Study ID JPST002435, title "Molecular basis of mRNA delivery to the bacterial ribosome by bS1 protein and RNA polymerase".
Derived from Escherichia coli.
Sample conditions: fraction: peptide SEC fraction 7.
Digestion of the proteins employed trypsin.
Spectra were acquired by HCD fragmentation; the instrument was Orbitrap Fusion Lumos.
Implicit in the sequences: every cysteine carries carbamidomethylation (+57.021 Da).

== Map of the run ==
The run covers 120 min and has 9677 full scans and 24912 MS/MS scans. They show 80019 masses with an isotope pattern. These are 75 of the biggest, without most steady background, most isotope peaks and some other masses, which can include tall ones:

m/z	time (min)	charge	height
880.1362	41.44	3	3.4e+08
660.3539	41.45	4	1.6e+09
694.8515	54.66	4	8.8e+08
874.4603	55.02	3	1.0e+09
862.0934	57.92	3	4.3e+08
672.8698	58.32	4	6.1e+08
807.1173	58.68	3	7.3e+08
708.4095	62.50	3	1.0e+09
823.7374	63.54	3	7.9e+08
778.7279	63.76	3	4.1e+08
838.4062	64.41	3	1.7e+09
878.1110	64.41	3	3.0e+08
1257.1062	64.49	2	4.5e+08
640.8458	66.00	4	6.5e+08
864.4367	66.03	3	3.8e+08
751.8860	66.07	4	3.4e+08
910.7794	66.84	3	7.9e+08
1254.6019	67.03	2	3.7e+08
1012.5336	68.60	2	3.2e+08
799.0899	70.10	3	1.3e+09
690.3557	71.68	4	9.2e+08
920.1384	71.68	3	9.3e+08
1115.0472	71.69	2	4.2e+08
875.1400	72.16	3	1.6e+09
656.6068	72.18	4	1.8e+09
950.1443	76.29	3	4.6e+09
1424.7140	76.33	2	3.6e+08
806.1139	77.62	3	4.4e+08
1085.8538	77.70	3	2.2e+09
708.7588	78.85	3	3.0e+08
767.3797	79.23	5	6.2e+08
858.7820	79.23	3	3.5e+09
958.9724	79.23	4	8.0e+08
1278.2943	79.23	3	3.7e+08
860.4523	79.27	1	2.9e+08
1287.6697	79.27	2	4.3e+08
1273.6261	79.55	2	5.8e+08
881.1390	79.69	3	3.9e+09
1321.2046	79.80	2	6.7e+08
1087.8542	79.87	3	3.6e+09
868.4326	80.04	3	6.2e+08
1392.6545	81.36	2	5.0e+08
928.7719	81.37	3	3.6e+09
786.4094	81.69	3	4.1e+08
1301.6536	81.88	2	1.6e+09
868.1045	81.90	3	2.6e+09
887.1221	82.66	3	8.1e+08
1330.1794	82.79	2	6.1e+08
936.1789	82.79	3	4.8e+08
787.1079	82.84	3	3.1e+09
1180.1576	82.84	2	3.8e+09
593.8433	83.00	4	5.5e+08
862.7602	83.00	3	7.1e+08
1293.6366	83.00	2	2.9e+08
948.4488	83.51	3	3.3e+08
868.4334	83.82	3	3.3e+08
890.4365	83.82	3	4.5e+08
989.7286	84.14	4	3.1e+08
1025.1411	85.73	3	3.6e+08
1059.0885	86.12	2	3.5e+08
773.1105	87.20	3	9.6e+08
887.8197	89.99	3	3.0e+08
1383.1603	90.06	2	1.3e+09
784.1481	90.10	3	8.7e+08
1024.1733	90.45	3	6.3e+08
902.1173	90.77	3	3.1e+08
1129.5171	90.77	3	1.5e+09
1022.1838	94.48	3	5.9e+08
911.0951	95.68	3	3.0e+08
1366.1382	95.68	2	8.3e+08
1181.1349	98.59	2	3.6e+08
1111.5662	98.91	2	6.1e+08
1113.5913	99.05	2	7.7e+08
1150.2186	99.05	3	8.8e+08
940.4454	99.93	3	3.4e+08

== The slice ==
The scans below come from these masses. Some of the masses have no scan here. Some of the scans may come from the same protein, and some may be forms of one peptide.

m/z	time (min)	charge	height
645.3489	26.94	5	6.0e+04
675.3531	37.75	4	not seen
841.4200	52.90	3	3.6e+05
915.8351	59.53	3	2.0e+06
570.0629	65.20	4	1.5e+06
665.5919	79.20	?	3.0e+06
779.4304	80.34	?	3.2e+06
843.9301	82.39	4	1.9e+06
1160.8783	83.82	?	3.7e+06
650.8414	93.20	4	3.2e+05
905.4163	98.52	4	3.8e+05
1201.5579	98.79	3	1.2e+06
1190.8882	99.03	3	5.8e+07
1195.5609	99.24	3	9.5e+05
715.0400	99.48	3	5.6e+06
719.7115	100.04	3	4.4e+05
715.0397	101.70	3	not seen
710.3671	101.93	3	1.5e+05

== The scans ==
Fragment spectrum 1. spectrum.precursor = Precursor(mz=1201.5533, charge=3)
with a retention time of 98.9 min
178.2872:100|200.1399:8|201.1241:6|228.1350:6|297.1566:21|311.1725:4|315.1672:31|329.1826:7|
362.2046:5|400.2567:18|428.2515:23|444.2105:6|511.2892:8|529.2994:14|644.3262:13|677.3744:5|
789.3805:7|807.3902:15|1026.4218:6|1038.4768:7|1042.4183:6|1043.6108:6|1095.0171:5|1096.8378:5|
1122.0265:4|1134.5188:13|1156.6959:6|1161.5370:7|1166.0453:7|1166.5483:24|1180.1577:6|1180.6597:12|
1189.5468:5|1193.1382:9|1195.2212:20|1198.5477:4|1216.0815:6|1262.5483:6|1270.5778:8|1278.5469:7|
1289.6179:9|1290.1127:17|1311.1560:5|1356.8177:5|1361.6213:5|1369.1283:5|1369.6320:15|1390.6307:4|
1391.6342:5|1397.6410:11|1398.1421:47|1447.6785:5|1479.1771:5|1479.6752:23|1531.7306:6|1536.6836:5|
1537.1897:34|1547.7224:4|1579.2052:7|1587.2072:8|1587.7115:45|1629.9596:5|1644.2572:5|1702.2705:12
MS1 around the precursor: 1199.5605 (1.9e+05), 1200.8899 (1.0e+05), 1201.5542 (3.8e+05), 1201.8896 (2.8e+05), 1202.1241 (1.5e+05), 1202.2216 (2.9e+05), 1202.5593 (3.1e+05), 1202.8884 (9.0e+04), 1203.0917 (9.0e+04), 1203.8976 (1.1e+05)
Suggested sequence: unknown

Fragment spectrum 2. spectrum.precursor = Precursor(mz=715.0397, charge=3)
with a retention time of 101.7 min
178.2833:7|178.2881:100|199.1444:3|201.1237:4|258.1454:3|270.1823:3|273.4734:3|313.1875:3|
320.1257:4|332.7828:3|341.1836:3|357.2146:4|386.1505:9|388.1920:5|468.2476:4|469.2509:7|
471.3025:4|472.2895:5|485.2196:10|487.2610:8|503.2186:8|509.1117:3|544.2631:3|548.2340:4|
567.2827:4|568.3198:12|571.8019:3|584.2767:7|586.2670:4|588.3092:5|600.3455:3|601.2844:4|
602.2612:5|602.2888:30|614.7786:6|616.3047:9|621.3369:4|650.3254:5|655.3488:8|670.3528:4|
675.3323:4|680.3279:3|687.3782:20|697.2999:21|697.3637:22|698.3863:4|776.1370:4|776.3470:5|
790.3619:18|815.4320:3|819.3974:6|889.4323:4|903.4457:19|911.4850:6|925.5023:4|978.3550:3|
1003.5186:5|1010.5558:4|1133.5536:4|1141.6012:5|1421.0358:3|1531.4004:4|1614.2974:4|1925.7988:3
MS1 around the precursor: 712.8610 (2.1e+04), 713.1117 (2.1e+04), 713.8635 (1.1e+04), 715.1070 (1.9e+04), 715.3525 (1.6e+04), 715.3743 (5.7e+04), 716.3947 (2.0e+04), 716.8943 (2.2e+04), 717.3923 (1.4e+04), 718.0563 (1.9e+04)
Suggested sequence: not identified

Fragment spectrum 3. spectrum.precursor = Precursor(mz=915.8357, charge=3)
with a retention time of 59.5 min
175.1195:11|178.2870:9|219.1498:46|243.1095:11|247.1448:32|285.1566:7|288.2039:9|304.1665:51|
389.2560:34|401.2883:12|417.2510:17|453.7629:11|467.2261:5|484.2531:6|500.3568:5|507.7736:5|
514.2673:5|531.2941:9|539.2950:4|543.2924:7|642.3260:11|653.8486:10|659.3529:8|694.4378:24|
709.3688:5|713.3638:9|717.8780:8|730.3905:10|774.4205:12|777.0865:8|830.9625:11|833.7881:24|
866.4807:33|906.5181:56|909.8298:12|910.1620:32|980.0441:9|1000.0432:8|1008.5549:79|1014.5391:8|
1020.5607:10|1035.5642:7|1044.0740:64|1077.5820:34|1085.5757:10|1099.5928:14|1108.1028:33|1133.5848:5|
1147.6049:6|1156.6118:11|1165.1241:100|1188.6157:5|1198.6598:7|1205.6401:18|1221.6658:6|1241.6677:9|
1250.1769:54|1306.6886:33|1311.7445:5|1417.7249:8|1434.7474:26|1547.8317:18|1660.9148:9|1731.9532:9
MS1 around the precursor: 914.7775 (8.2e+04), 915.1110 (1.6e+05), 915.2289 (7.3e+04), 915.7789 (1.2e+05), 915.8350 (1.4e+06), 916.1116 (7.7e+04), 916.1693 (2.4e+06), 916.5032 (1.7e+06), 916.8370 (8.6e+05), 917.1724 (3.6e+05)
Suggested sequence: FVGINQAGQVALLQTQGNPDGHVILR
Confidence: 99%
Source protein: Phospho-2-dehydro-3-deoxyheptonate aldolase, Tyr-sensitive (aroF, P00888)
Peak identities:
| m/z | ion |
|---|---|
| 175.1195 | y1 |
| 288.2039 | y2 |
| 401.2883 | y3 |
| 500.3568 | y4 |
| 694.4378 | y6 |
| 906.5181 | y8 |
| 453.7629 | y8^2 |
| 1020.5607 | y9 |
| 1077.5820 | y10 |
| 539.2950 | y10^2 |
| 1205.6401 | y11 |
| 1306.6886 | y12 |
| 653.8486 | y12^2 |
| 1434.7474 | y13 |
| 717.8780 | y13^2 |
| 1547.8317 | y14 |
| 774.4205 | y14^2 |
| 1660.9148 | y15 |
| 830.9625 | y15^2 |
| 1731.9532 | y16 |
| 866.4807 | y16^2 |
| 980.0441 | y18^2 |
| 1008.5549 | y19^2 |
| 1044.0740 | y20^2 |
| 1108.1028 | y21^2 |
| 1165.1241 | y22^2 |
| 1221.6658 | y23^2 |
| 1250.1769 | y24^2 |
| 833.7881 | y24^3 |
| 247.1448 | b2 |
| 304.1665 | b3 |
| 417.2510 | b4 |
| 531.2941 | b5 |
| 659.3529 | b6 |
| 730.3905 | b7 |
| 1014.5391 | b10 |
| 1085.5757 | b11 |
| 1198.6598 | b12 |
| 1311.7445 | b13 |
| 1188.6157 | y11-NH3 |
| 1417.7249 | y13-NH3 |
| 709.3688 | y13-NH3^2 |
| 1000.0432 | y19-NH3^2 |
| 1035.5642 | y20-NH3^2 |
| 1099.5928 | y21-NH3^2 |
| 1156.6118 | y22-NH3^2 |
| 1241.6677 | y24-NH3^2 |
| 514.2673 | b5-NH3 |
| 642.3260 | b6-NH3 |
| 713.3638 | b7-NH3 |
| 219.1498 | a2 |
| 389.2560 | a4 |
| 909.8298 | precursor-H2O^3 |
| 910.1620 | precursor-NH3^3 |
| 243.1095 | int(NQ) |
| 285.1566 | int(GIN) |

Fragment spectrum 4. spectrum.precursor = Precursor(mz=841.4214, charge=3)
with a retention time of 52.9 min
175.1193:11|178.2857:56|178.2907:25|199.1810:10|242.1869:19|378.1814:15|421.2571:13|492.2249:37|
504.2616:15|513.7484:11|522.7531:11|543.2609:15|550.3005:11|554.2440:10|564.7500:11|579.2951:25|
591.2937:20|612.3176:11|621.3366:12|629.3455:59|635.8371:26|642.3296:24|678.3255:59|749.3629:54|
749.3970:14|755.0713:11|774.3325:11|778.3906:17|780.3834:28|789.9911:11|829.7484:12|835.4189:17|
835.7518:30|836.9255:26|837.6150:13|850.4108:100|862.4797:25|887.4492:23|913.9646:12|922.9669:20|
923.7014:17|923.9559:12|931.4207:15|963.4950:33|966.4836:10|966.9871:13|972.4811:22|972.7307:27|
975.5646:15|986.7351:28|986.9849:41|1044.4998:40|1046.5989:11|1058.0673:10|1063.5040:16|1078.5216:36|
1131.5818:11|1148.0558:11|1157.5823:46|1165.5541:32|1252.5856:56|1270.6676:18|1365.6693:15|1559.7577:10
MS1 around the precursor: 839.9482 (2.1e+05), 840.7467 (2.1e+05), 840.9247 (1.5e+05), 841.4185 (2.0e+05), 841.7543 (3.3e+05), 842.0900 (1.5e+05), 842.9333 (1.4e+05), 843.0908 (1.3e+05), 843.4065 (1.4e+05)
Suggested sequence: unidentified

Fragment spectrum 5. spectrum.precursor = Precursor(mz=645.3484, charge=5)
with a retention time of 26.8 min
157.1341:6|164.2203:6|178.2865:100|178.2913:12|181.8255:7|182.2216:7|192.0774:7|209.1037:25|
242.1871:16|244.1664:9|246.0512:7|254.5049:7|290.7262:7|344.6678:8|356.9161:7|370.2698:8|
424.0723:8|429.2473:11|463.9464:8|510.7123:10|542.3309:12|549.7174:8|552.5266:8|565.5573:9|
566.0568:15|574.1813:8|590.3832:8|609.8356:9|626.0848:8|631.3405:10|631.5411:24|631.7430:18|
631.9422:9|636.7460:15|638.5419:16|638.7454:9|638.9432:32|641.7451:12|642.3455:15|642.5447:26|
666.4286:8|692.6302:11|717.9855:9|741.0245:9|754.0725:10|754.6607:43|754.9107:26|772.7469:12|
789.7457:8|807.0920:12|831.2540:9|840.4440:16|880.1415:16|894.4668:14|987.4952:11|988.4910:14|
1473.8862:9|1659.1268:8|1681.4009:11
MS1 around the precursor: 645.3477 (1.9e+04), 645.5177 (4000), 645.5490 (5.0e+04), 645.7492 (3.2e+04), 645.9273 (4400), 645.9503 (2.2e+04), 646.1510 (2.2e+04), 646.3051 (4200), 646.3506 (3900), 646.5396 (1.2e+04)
Suggested sequence: AHFTKPNIVIKPNANSRPTGDTTGYLANPK
Confidence: 60%
Source protein: Anaerobic dimethyl sulfoxide reductase chain B (dmsB, P18776), if the peptide is right
Peak identities:
| m/z | ion |
|---|---|
| 244.1664 | y2 |
| 429.2473 | y4 |
| 542.3309 | y5 |
| 987.4952 | y19^2 |
| 880.1415 | y25^3 |
| 209.1037 | b2 |
| 894.4668 | b25^3 |
| 641.7451 | precursor-H2O^5 |

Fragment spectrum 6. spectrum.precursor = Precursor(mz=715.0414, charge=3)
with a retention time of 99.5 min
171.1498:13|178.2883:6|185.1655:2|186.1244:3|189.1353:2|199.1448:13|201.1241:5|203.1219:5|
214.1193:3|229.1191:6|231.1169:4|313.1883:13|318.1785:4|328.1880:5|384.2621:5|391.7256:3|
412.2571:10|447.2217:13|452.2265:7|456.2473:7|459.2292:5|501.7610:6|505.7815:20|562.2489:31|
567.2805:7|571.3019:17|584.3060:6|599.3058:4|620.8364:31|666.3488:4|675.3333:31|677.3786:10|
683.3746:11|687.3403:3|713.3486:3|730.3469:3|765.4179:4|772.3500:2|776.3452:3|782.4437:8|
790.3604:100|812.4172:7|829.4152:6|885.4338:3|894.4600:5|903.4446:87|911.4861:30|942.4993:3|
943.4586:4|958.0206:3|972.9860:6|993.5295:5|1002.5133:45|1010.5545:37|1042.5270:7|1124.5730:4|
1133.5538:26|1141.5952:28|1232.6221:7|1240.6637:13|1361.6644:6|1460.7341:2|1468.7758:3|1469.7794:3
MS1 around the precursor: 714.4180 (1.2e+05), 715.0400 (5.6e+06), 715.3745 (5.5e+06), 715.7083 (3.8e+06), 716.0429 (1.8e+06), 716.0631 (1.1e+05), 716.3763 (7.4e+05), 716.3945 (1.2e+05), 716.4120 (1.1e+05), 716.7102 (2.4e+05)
Suggested sequence: VVNVGDVVEVMVLDIDEE[Methyl]R
Confidence: 55%
Other contenders: VVNVGDVVEVMVLDIDEER[Methyl] [30%]
Same sequence; the site is what is uncertain.
Source protein: Small ribosomal subunit protein bS1 (rpsA, P0AG69)
Peak identities, taking the likeliest candidate:
| m/z | ion |
|---|---|
| 318.1785 | y2 |
| 447.2217 | y3 |
| 562.2489 | y4 |
| 675.3333 | y5 |
| 790.3604 | y6 |
| 903.4446 | y7 |
| 452.2265 | y7^2 |
| 1002.5133 | y8 |
| 501.7610 | y8^2 |
| 1133.5538 | y9 |
| 567.2805 | y9^2 |
| 1232.6221 | y10 |
| 1361.6644 | y11 |
| 1460.7341 | y12 |
| 972.9860 | y17^2 |
| 199.1448 | b2 |
| 313.1883 | b3 |
| 412.2571 | b4 |
| 584.3060 | b6 |
| 683.3746 | b7 |
| 782.4437 | b8 |
| 911.4861 | b9 |
| 1010.5545 | b10 |
| 1141.5952 | b11 |
| 1240.6637 | b12 |
| 1468.7758 | b14 |
| 772.3500 | y6-H2O |
| 885.4338 | y7-H2O |
| 666.3488 | b7-NH3 |
| 765.4179 | b8-NH3 |
| 894.4600 | b9-NH3 |
| 993.5295 | b10-NH3 |
| 1124.5730 | b11-NH3 |
| 171.1498 | a2 |
| 384.2621 | a4 |
| 186.1244 | int(VN-CO) |
| 201.1241 | int(VE-CO) |
| 203.1219 | int(VM-CO) |
| 214.1193 | int(VN) |
| 229.1191 | int(VE) |
| 231.1169 | int(VM) |
| 328.1880 | int(VVE) |
| 459.2292 | int(VEVM) |
| 1469.7794 | b14+i |

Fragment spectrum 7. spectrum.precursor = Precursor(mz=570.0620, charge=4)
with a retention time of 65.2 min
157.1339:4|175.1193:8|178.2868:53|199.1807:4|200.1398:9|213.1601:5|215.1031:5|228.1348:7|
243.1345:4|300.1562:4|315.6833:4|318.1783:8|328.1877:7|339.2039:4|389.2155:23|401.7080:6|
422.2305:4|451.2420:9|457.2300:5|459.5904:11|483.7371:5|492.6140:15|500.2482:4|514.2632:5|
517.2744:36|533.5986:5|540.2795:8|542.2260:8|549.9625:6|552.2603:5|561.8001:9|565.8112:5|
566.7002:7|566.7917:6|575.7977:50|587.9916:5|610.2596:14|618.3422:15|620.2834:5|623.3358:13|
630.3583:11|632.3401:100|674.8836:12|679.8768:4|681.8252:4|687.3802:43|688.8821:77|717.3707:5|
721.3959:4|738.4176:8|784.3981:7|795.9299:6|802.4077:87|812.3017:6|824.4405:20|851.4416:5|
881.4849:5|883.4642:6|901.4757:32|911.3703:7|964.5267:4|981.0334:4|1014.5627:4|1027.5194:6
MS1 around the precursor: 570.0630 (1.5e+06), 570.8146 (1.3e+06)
Suggested sequence: HGTQGEKLDLALLVDGLQAE[Methyl]R
Confidence: 90%
Source protein: Sulfate adenylyltransferase subunit 1 (cysN, Q8X7X7)
Peak identities:
| m/z | ion |
|---|---|
| 175.1193 | y1 |
| 318.1783 | y2 |
| 389.2155 | y3 |
| 517.2744 | y4 |
| 630.3583 | y5 |
| 315.6833 | y5^2 |
| 687.3802 | y6 |
| 802.4077 | y7 |
| 401.7080 | y7^2 |
| 901.4757 | y8 |
| 451.2420 | y8^2 |
| 1014.5627 | y9 |
| 610.2596 | b6 |
| 851.4416 | b8 |
| 483.7371 | b9^2 |
| 540.2795 | b10^2 |
| 575.7977 | b11^2 |
| 632.3401 | b12^2 |
| 688.8821 | b13^2 |
| 459.5904 | b13^3 |
| 738.4176 | b14^2 |
| 492.6140 | b14^3 |
| 795.9299 | b15^2 |
| 824.4405 | b16^2 |
| 549.9625 | b16^3 |
| 500.2482 | y4-NH3 |
| 784.3981 | y7-H2O |
| 883.4642 | y8-H2O |
| 566.7917 | b11-H2O^2 |
| 623.3358 | b12-H2O^2 |
| 679.8768 | b13-H2O^2 |
| 565.8112 | precursor-NH3^4 |
| 213.1601 | int(LV) |
| 215.1031 | int(VD) |
| 300.1562 | int(DLA) |
| 328.1877 | int(LVD) |

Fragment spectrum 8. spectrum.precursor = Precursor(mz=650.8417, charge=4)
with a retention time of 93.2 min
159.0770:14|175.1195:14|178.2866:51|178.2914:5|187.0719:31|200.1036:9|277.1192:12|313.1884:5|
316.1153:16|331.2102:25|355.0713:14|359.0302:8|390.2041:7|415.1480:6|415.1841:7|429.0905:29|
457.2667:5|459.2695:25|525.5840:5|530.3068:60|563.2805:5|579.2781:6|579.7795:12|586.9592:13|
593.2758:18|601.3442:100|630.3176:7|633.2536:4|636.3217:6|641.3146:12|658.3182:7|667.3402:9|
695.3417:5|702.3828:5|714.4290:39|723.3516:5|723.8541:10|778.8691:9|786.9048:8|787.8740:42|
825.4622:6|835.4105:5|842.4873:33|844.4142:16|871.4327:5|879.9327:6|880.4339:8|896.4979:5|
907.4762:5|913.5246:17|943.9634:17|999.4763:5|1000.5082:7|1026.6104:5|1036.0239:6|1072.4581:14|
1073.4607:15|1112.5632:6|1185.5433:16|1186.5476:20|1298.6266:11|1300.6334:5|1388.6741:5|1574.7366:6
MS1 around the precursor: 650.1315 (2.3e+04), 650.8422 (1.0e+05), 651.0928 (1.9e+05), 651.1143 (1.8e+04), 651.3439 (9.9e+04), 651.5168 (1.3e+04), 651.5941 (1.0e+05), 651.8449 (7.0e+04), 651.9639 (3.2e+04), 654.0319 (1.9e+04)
Suggested sequence: GEEVSRPSDDILFEIAQLAAQGVR
Confidence: 99%
Source protein: tRNA-2-methylthio-N(6)-dimethylallyladenosine synthase (miaB, P0AEI3)
Peak identities:
| m/z | ion |
|---|---|
| 175.1195 | y1 |
| 331.2102 | y3 |
| 459.2695 | y4 |
| 530.3068 | y5 |
| 601.3442 | y6 |
| 714.4290 | y7 |
| 842.4873 | y8 |
| 913.5246 | y9 |
| 457.2667 | y9^2 |
| 1026.6104 | y10 |
| 187.0719 | b2 |
| 316.1153 | b3 |
| 415.1841 | b4 |
| 658.3182 | b6 |
| 1072.4581 | b10 |
| 1185.5433 | b11 |
| 593.2758 | b11^2 |
| 1298.6266 | b12 |
| 723.3516 | b13^2 |
| 1574.7366 | b14 |
| 787.8740 | b14^2 |
| 844.4142 | b15^2 |
| 879.9327 | b16^2 |
| 943.9634 | b17^2 |
| 1000.5082 | b18^2 |
| 1036.0239 | b19^2 |
| 825.4622 | y8-NH3 |
| 896.4979 | y9-NH3 |
| 778.8691 | b14-H2O^2 |
| 835.4105 | b15-H2O^2 |
| 159.0770 | a2 |
| 200.1036 | int(AQ) |
| 277.1192 | int(FE) |
| 313.1884 | int(IAQ) |
| 390.2041 | int(LFE) |
| 415.1480 | int(PSDD) |
| 641.3146 | int(PSDDIL) |
| 880.4339 | b16^2+i |
| 1073.4607 | b10+i |
| 1186.5476 | b11+i |

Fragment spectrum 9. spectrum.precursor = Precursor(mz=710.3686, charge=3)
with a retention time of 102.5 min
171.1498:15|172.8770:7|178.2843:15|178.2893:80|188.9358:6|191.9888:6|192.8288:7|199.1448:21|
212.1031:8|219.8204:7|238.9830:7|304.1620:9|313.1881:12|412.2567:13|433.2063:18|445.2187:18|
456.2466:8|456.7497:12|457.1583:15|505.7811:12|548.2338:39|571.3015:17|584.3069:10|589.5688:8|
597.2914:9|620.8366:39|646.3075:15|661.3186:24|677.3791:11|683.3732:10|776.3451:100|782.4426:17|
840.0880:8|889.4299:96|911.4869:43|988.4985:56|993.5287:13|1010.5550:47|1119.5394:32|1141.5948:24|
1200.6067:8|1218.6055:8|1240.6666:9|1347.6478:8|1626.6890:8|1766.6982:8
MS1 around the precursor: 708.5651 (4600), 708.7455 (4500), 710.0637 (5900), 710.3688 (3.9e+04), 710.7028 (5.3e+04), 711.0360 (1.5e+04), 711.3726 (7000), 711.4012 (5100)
Suggested sequence: VVNVGDVVEVMVLDIDEER
Confidence: 99%
Source protein: Small ribosomal subunit protein bS1 (rpsA, P0AG69)
Peak identities:
| m/z | ion |
|---|---|
| 304.1620 | y2 |
| 433.2063 | y3 |
| 548.2338 | y4 |
| 661.3186 | y5 |
| 776.3451 | y6 |
| 889.4299 | y7 |
| 445.2187 | y7^2 |
| 988.4985 | y8 |
| 1119.5394 | y9 |
| 1218.6055 | y10 |
| 1347.6478 | y11 |
| 199.1448 | b2 |
| 313.1881 | b3 |
| 412.2567 | b4 |
| 584.3069 | b6 |
| 683.3732 | b7 |
| 782.4426 | b8 |
| 911.4869 | b9 |
| 1010.5550 | b10 |
| 1141.5948 | b11 |
| 1240.6666 | b12 |
| 1200.6067 | y10-H2O |
| 993.5287 | b10-NH3 |
| 171.1498 | a2 |

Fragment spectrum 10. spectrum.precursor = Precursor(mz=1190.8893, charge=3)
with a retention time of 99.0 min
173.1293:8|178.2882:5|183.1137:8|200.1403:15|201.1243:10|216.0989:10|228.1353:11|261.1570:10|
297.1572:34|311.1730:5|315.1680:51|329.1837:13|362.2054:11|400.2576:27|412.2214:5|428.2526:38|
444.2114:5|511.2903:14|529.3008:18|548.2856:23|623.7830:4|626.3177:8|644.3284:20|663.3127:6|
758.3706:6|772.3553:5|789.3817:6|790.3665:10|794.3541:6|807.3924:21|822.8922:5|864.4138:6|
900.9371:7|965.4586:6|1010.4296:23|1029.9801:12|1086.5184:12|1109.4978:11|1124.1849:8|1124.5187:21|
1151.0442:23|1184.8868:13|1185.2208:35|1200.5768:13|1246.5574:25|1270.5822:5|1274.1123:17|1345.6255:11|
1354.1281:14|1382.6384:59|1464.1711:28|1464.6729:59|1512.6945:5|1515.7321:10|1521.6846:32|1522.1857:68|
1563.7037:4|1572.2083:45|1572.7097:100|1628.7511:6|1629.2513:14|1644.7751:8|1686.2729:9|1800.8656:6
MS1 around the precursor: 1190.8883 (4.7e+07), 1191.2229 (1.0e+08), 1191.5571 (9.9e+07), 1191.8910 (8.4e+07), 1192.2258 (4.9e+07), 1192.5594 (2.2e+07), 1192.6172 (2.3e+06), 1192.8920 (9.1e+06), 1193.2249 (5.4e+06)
Suggested sequence: VTNLTDYGCFVEIEEGVEGLVHVSEMDWTNK
Confidence: 99%
Source protein: Small ribosomal subunit protein bS1 (rpsA, P0AG69)
Peak identities:
| m/z | ion |
|---|---|
| 261.1570 | y2 |
| 362.2054 | y3 |
| 548.2856 | y4 |
| 663.3127 | y5 |
| 794.3541 | y6 |
| 1010.4296 | y8 |
| 1109.4978 | y9 |
| 1246.5574 | y10 |
| 623.7830 | y10^2 |
| 1345.6255 | y11 |
| 1515.7321 | y13 |
| 758.3706 | y13^2 |
| 1644.7751 | y14 |
| 822.8922 | y14^2 |
| 1800.8656 | y16 |
| 900.9371 | y16^2 |
| 965.4586 | y17^2 |
| 1029.9801 | y18^2 |
| 1086.5184 | y19^2 |
| 1151.0442 | y20^2 |
| 1200.5768 | y21^2 |
| 1274.1123 | y22^2 |
| 1354.1281 | y23^2 |
| 1382.6384 | y24^2 |
| 1464.1711 | y25^2 |
| 1521.6846 | y26^2 |
| 1572.2083 | y27^2 |
| 1628.7511 | y28^2 |
| 1124.1849 | y29^3 |
| 201.1243 | b2 |
| 315.1680 | b3 |
| 428.2526 | b4 |
| 529.3008 | b5 |
| 644.3284 | b6 |
| 807.3924 | b7 |
| 864.4138 | b8 |
| 1270.5822 | b11 |
| 1563.7037 | y27-NH3^2 |
| 183.1137 | b2-H2O |
| 297.1572 | b3-H2O |
| 511.2903 | b5-H2O |
| 626.3177 | b6-H2O |
| 789.3817 | b7-H2O |
| 790.3665 | b7-NH3 |
| 173.1293 | a2 |
| 400.2576 | a4 |
| 1184.8868 | precursor-H2O^3 |
| 1185.2208 | precursor-NH3^3 |
| 200.1403 | int(NL-CO) |
| 216.0989 | int(TN) |
| 228.1353 | int(NL) |
| 311.1730 | int(TNL-H2O) |
| 329.1837 | int(TNL) |
| 444.2114 | int(NLTD) |
| 1124.5187 | y29^3+i |
| 1464.6729 | y25^2+i |
| 1522.1857 | y26^2+i |
| 1572.7097 | y27^2+i |
| 1629.2513 | y28^2+i |

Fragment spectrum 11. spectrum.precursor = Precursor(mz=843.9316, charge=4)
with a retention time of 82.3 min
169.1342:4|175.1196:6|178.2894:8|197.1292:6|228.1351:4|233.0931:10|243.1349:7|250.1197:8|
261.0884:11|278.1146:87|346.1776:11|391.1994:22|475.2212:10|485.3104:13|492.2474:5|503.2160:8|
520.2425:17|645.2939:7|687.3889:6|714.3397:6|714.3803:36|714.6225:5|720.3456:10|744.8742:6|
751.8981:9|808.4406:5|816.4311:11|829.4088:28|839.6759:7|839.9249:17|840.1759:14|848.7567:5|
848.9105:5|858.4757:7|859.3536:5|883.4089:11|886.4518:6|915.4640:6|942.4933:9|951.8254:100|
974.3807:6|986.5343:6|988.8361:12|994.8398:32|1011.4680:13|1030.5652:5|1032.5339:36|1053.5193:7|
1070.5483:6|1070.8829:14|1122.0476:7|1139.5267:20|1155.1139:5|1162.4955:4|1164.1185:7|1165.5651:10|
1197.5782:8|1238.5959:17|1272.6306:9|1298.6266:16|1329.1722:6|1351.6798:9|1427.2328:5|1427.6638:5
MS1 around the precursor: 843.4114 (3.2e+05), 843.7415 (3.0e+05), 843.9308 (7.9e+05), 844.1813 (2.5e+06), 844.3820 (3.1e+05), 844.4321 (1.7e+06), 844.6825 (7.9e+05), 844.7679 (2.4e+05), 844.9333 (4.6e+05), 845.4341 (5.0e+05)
Suggested sequence: YNIEPVITLSHFEMPLHLVQQYGSWTNR
Confidence: 99%
Source protein: 6-phospho-beta-glucosidase BglA (bglA, Q46829)
Peak identities:
| m/z | ion |
|---|---|
| 175.1196 | y1 |
| 720.3456 | y6 |
| 883.4089 | y7 |
| 1011.4680 | y8 |
| 1139.5267 | y9 |
| 1238.5959 | y10 |
| 1351.6798 | y11 |
| 744.8742 | y12^2 |
| 915.4640 | y15^2 |
| 1053.5193 | y17^2 |
| 1122.0476 | y18^2 |
| 1165.5651 | y19^2 |
| 1272.6306 | y21^2 |
| 848.7567 | y21^3 |
| 1329.1722 | y22^2 |
| 1427.2328 | y24^2 |
| 951.8254 | y24^3 |
| 994.8398 | y25^3 |
| 1032.5339 | y26^3 |
| 1070.5483 | y27^3 |
| 278.1146 | b2 |
| 391.1994 | b3 |
| 520.2425 | b4 |
| 886.4518 | b15^2 |
| 261.0884 | b2-NH3 |
| 503.2160 | b4-NH3 |
| 829.4088 | b14-NH3^2 |
| 250.1197 | a2 |
| 492.2474 | a4 |
| 839.6759 | precursor-NH3^4 |
| 169.1342 | int(PV-CO) |
| 197.1292 | int(PV) |
| 228.1351 | int(NI) |
| 243.1349 | int(IE) |
| 839.9249 | precursor-NH3^4+i |
| 840.1759 | precursor-NH3^4+2i |
| 1070.8829 | y27^3+i |
Another precursor seems to contribute: LDMVGEPCPYPAVATLEAMPQLK (3+, m/z 844.09): y4 485.3104, b6 645.2939, y6 687.3889, y7 816.4311, y9 1030.5652, b10 1162.4955

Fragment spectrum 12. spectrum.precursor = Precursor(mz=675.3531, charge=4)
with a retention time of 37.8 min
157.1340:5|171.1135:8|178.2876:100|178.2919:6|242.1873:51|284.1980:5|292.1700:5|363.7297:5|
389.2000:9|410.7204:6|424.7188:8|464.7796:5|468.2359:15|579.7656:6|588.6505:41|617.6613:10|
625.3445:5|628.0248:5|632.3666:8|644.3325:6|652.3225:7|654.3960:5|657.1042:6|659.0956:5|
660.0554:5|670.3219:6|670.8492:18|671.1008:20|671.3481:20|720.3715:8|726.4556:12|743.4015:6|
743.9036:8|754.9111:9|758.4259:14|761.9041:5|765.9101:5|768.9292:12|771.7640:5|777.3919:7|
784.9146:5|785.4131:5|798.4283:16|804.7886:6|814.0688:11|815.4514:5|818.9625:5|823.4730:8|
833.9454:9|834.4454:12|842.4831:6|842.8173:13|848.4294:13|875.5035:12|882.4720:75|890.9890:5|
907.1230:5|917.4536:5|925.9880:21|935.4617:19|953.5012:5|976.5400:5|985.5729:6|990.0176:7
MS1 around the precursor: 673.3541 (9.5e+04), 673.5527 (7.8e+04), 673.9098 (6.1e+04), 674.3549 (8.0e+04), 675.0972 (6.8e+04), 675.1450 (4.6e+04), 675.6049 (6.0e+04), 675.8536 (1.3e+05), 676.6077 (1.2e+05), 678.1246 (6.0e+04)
Suggested sequence: AHTPLAEGASPASGTDHLGPTAVIGSVGK
Confidence: 90%
Source protein: Probable dehydratase YbiW (ybiW, P75793)
Peak identities:
| m/z | ion |
|---|---|
| 464.7796 | y10^2 |
| 985.5729 | y11 |
| 754.9111 | y16^2 |
| 798.4283 | y17^2 |
| 833.9454 | y18^2 |
| 882.4720 | y19^2 |
| 588.6505 | y19^3 |
| 925.9880 | y20^2 |
| 617.6613 | y20^3 |
| 990.0176 | y22^2 |
| 720.3715 | b7 |
| 777.3919 | b8 |
| 389.2000 | b8^2 |
| 848.4294 | b9 |
| 424.7188 | b9^2 |
| 935.4617 | b10 |
| 468.2359 | b10^2 |
| 917.4536 | b10-H2O |
| 670.8492 | precursor-H2O^4 |
| 671.1008 | precursor-NH3^4 |
| 171.1135 | int(LG) |
| 284.1980 | int(AVI) |
| 671.3481 | precursor-NH3^4+i |
| 834.4454 | y18^2+i |

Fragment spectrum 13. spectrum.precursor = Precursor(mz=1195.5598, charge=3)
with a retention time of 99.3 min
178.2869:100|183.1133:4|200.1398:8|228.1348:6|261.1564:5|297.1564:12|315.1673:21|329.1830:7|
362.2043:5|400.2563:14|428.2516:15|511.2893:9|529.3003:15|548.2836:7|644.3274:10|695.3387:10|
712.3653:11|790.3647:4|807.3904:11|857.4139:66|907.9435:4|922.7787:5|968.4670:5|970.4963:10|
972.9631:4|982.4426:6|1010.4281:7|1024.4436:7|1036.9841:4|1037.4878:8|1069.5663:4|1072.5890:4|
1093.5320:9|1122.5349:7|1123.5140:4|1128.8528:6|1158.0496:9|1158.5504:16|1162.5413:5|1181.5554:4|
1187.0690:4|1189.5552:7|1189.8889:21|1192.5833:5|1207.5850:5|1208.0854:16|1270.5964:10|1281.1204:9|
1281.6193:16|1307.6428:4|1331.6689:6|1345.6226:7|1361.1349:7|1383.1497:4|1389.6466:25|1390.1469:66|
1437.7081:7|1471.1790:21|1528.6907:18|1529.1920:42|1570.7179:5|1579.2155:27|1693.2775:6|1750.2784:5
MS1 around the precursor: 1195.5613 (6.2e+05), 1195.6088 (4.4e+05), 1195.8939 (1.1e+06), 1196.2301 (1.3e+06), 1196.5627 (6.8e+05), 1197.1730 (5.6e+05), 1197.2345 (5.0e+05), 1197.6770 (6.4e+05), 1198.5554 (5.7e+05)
Compared with scan 10, this peptide measures about 14.01 Da heavier. Shared peaks include scan 10's b5, b6, b7, y2, y3, y4, y8 and y11. Moved by the same mass, divided by the ion's charge: that scan's y16^2 to 907.9435, y18^2 to 1036.9841, y19^2 to 1093.5320, y20^2 to 1158.0496, y21^2 to 1207.5850.
Suggested sequence: VTNLTDYGCFVEIEEGVE[Methyl]GLVHVSEMDWTNK
Confidence: 60%
Other contenders: VTNLTDYGCFVEIEEGVEGLVHVSE[Methyl]MDWTNK [10%]; VTNLTDYGCFVEIEE[Methyl]GVEGLVHVSEMDWTNK [5%]; VTNLTDYGCFVEIE[Methyl]EGVEGLVHVSEMDWTNK [5%]
Same sequence; the site is what is uncertain.
Source protein: Small ribosomal subunit protein bS1 (rpsA, P0AG69), if the peptide is right
Peak identities, taking the likeliest candidate:
| m/z | ion |
|---|---|
| 261.1564 | y2 |
| 362.2043 | y3 |
| 548.2836 | y4 |
| 1010.4281 | y8 |
| 1345.6226 | y11 |
| 907.9435 | y16^2 |
| 1036.9841 | y18^2 |
| 1093.5320 | y19^2 |
| 1158.0496 | y20^2 |
| 1207.5850 | y21^2 |
| 1281.1204 | y22^2 |
| 1361.1349 | y23^2 |
| 1389.6466 | y24^2 |
| 1471.1790 | y25^2 |
| 1528.6907 | y26^2 |
| 1579.2155 | y27^2 |
| 1128.8528 | y29^3 |
| 1162.5413 | y30^3 |
| 315.1673 | b3 |
| 428.2516 | b4 |
| 529.3003 | b5 |
| 644.3274 | b6 |
| 807.3904 | b7 |
| 1024.4436 | b9 |
| 183.1133 | b2-H2O |
| 297.1564 | b3-H2O |
| 511.2893 | b5-H2O |
| 790.3647 | b7-NH3 |
| 400.2563 | a4 |
| 1189.5552 | precursor-H2O^3 |
| 1189.8889 | precursor-NH3^3 |
| 329.1830 | int(TNL) |
| 1037.4878 | y18^2+i |
| 1158.5504 | y20^2+i |
| 1281.6193 | y22^2+i |
| 1390.1469 | y24^2+i |
| 1529.1920 | y26^2+i |

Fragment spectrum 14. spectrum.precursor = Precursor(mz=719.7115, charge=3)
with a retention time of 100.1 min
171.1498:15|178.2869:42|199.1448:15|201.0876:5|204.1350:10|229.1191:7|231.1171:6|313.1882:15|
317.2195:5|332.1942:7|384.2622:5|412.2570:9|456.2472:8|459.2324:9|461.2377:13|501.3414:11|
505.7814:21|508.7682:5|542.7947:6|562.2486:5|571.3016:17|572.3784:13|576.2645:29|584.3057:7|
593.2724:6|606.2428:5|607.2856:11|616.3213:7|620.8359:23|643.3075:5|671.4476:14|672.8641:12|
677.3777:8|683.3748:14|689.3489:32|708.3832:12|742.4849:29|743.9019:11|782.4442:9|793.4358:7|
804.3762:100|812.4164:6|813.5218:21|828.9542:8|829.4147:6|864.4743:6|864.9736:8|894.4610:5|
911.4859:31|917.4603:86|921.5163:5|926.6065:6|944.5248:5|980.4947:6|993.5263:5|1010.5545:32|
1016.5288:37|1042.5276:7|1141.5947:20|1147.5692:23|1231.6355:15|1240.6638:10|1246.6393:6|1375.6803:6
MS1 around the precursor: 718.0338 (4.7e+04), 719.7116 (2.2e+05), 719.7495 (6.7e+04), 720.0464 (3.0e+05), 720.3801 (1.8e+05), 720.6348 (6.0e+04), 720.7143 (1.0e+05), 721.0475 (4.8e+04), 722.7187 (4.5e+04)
Against scan 9, the neutral mass is about 28.03 Da heavier. Recurring here: scan 9's b4, b6, b7, b8, b9, b10, b11 and b12. Shifted by that mass: scan 9's y3 to 461.2377, y4 to 576.2645, y5 to 689.3489, y6 to 804.3762, y7 to 917.4603.
Suggested sequence: VVNVGDVVEVMVLDIDE[Methyl]E[Methyl]R
Confidence: 50%
Other contenders: VVNVGDVVEVMVLDIDEE[Methyl]R[Methyl] [35%]
Same sequence; the site is what is uncertain.
Source protein: Small ribosomal subunit protein bS1 (rpsA, P0AG69)
Peak identities, taking the likeliest candidate:
| m/z | ion |
|---|---|
| 461.2377 | y3 |
| 576.2645 | y4 |
| 689.3489 | y5 |
| 804.3762 | y6 |
| 917.4603 | y7 |
| 459.2324 | y7^2 |
| 1016.5288 | y8 |
| 508.7682 | y8^2 |
| 1147.5692 | y9 |
| 1246.6393 | y10 |
| 1375.6803 | y11 |
| 199.1448 | b2 |
| 313.1882 | b3 |
| 412.2570 | b4 |
| 584.3057 | b6 |
| 683.3748 | b7 |
| 782.4442 | b8 |
| 911.4859 | b9 |
| 1010.5545 | b10 |
| 1141.5947 | b11 |
| 1240.6638 | b12 |
| 894.4610 | b9-NH3 |
| 993.5263 | b10-NH3 |
| 171.1498 | a2 |
| 384.2622 | a4 |
| 229.1191 | int(VE) |
| 231.1171 | int(VM) |

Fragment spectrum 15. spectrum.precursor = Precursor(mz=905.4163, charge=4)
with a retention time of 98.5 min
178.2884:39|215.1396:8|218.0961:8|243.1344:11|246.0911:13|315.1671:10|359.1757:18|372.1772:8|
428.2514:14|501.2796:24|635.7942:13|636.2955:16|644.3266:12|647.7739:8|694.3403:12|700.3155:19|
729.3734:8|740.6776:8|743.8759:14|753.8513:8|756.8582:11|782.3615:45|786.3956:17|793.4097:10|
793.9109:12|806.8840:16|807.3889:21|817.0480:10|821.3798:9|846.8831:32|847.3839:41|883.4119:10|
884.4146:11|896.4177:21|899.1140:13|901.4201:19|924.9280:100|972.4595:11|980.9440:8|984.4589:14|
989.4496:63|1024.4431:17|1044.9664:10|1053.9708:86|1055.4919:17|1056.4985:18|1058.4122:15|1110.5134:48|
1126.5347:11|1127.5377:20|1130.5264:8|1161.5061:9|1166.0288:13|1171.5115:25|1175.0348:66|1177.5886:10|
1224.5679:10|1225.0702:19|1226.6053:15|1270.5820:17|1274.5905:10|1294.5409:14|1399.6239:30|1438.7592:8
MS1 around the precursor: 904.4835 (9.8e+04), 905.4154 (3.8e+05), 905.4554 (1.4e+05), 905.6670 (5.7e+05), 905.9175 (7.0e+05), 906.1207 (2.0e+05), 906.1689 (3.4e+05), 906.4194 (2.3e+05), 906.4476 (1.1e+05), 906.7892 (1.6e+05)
Against scan 10, this peptide measures about 47.99 Da heavier. The peaks in common include scan 10's b3, b4, b6, b7 and b11. Shifted by that mass, divided by the ion's charge: that scan's y8 to 1058.4122, y10 to 1294.5409, y10^2 to 647.7739, y13^2 to 782.3615, y14^2 to 846.8831.
Suggested sequence: VTNLTDYGCFVEIEEGVEGLVHVSEM[Oxidation]DW[Dioxidation]TNK
Confidence: 80%
Source protein: Small ribosomal subunit protein bS1 (rpsA, P0AG69), if the peptide is right
Peak identities:
| m/z | ion |
|---|---|
| 1058.4122 | y8 |
| 1294.5409 | y10 |
| 647.7739 | y10^2 |
| 753.8513 | y12^2 |
| 782.3615 | y13^2 |
| 846.8831 | y14^2 |
| 896.4177 | y15^2 |
| 924.9280 | y16^2 |
| 989.4496 | y17^2 |
| 1053.9708 | y18^2 |
| 1110.5134 | y19^2 |
| 740.6776 | y19^3 |
| 1175.0348 | y20^2 |
| 1224.5679 | y21^2 |
| 315.1671 | b3 |
| 428.2514 | b4 |
| 644.3266 | b6 |
| 807.3889 | b7 |
| 1024.4431 | b9 |
| 1171.5115 | b10 |
| 1270.5820 | b11 |
| 1399.6239 | b12 |
| 980.9440 | y17-NH3^2 |
| 1044.9664 | y18-H2O^2 |
| 1166.0288 | y20-H2O^2 |
| 847.3839 | b8-NH3 |
| 215.1396 | int(LT) |
| 243.1344 | int(EI) |
| 372.1772 | int(EIE) |
| 1225.0702 | y21^2+i |

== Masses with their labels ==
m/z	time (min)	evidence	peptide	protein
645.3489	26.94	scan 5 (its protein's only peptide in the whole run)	AHFTKPNIVIKPNANSRPTGDTTGYLANPK (uncertain)	dmsB, if the peptide is right (rests on one peptide)
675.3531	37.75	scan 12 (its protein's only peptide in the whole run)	AHTPLAEGASPASGTDHLGPTAVIGSVGK	ybiW (rests on one peptide)
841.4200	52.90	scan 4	no label	-
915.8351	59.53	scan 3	FVGINQAGQVALLQTQGNPDGHVILR	aroF
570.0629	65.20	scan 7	HGTQGEKLDLALLVDGLQAE[Methyl]R	cysN
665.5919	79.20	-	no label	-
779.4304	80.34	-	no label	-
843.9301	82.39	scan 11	YNIEPVITLSHFEMPLHLVQQYGSWTNR	bglA
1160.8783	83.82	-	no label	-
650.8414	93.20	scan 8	GEEVSRPSDDILFEIAQLAAQGVR	miaB
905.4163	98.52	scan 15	VTNLTDYGCFVEIEEGVEGLVHVSEM[Oxidation]DW[Dioxidation]TNK (uncertain)	rpsA, if the peptide is right
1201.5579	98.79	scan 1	no label	-
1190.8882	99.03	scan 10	VTNLTDYGCFVEIEEGVEGLVHVSEMDWTNK	rpsA
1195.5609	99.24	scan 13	VTNLTDYGCFVEIEEGVE[Methyl]GLVHVSEMDWTNK (uncertain)	rpsA, if the peptide is right
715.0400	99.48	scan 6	VVNVGDVVEVMVLDIDEE[Methyl]R (site uncertain)	rpsA
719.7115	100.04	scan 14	VVNVGDVVEVMVLDIDE[Methyl]E[Methyl]R (site uncertain)	rpsA
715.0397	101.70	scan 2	no label	-
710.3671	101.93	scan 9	VVNVGDVVEVMVLDIDEER	rpsA

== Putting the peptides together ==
- Scans 6, 9, 10 and 14: 2 peptides of Small ribosomal subunit protein bS1 (rpsA, P0AG69). These scans cover residues 284-314 and 321-339 of its 557 residues. Scans 13 and 15 may belong here too.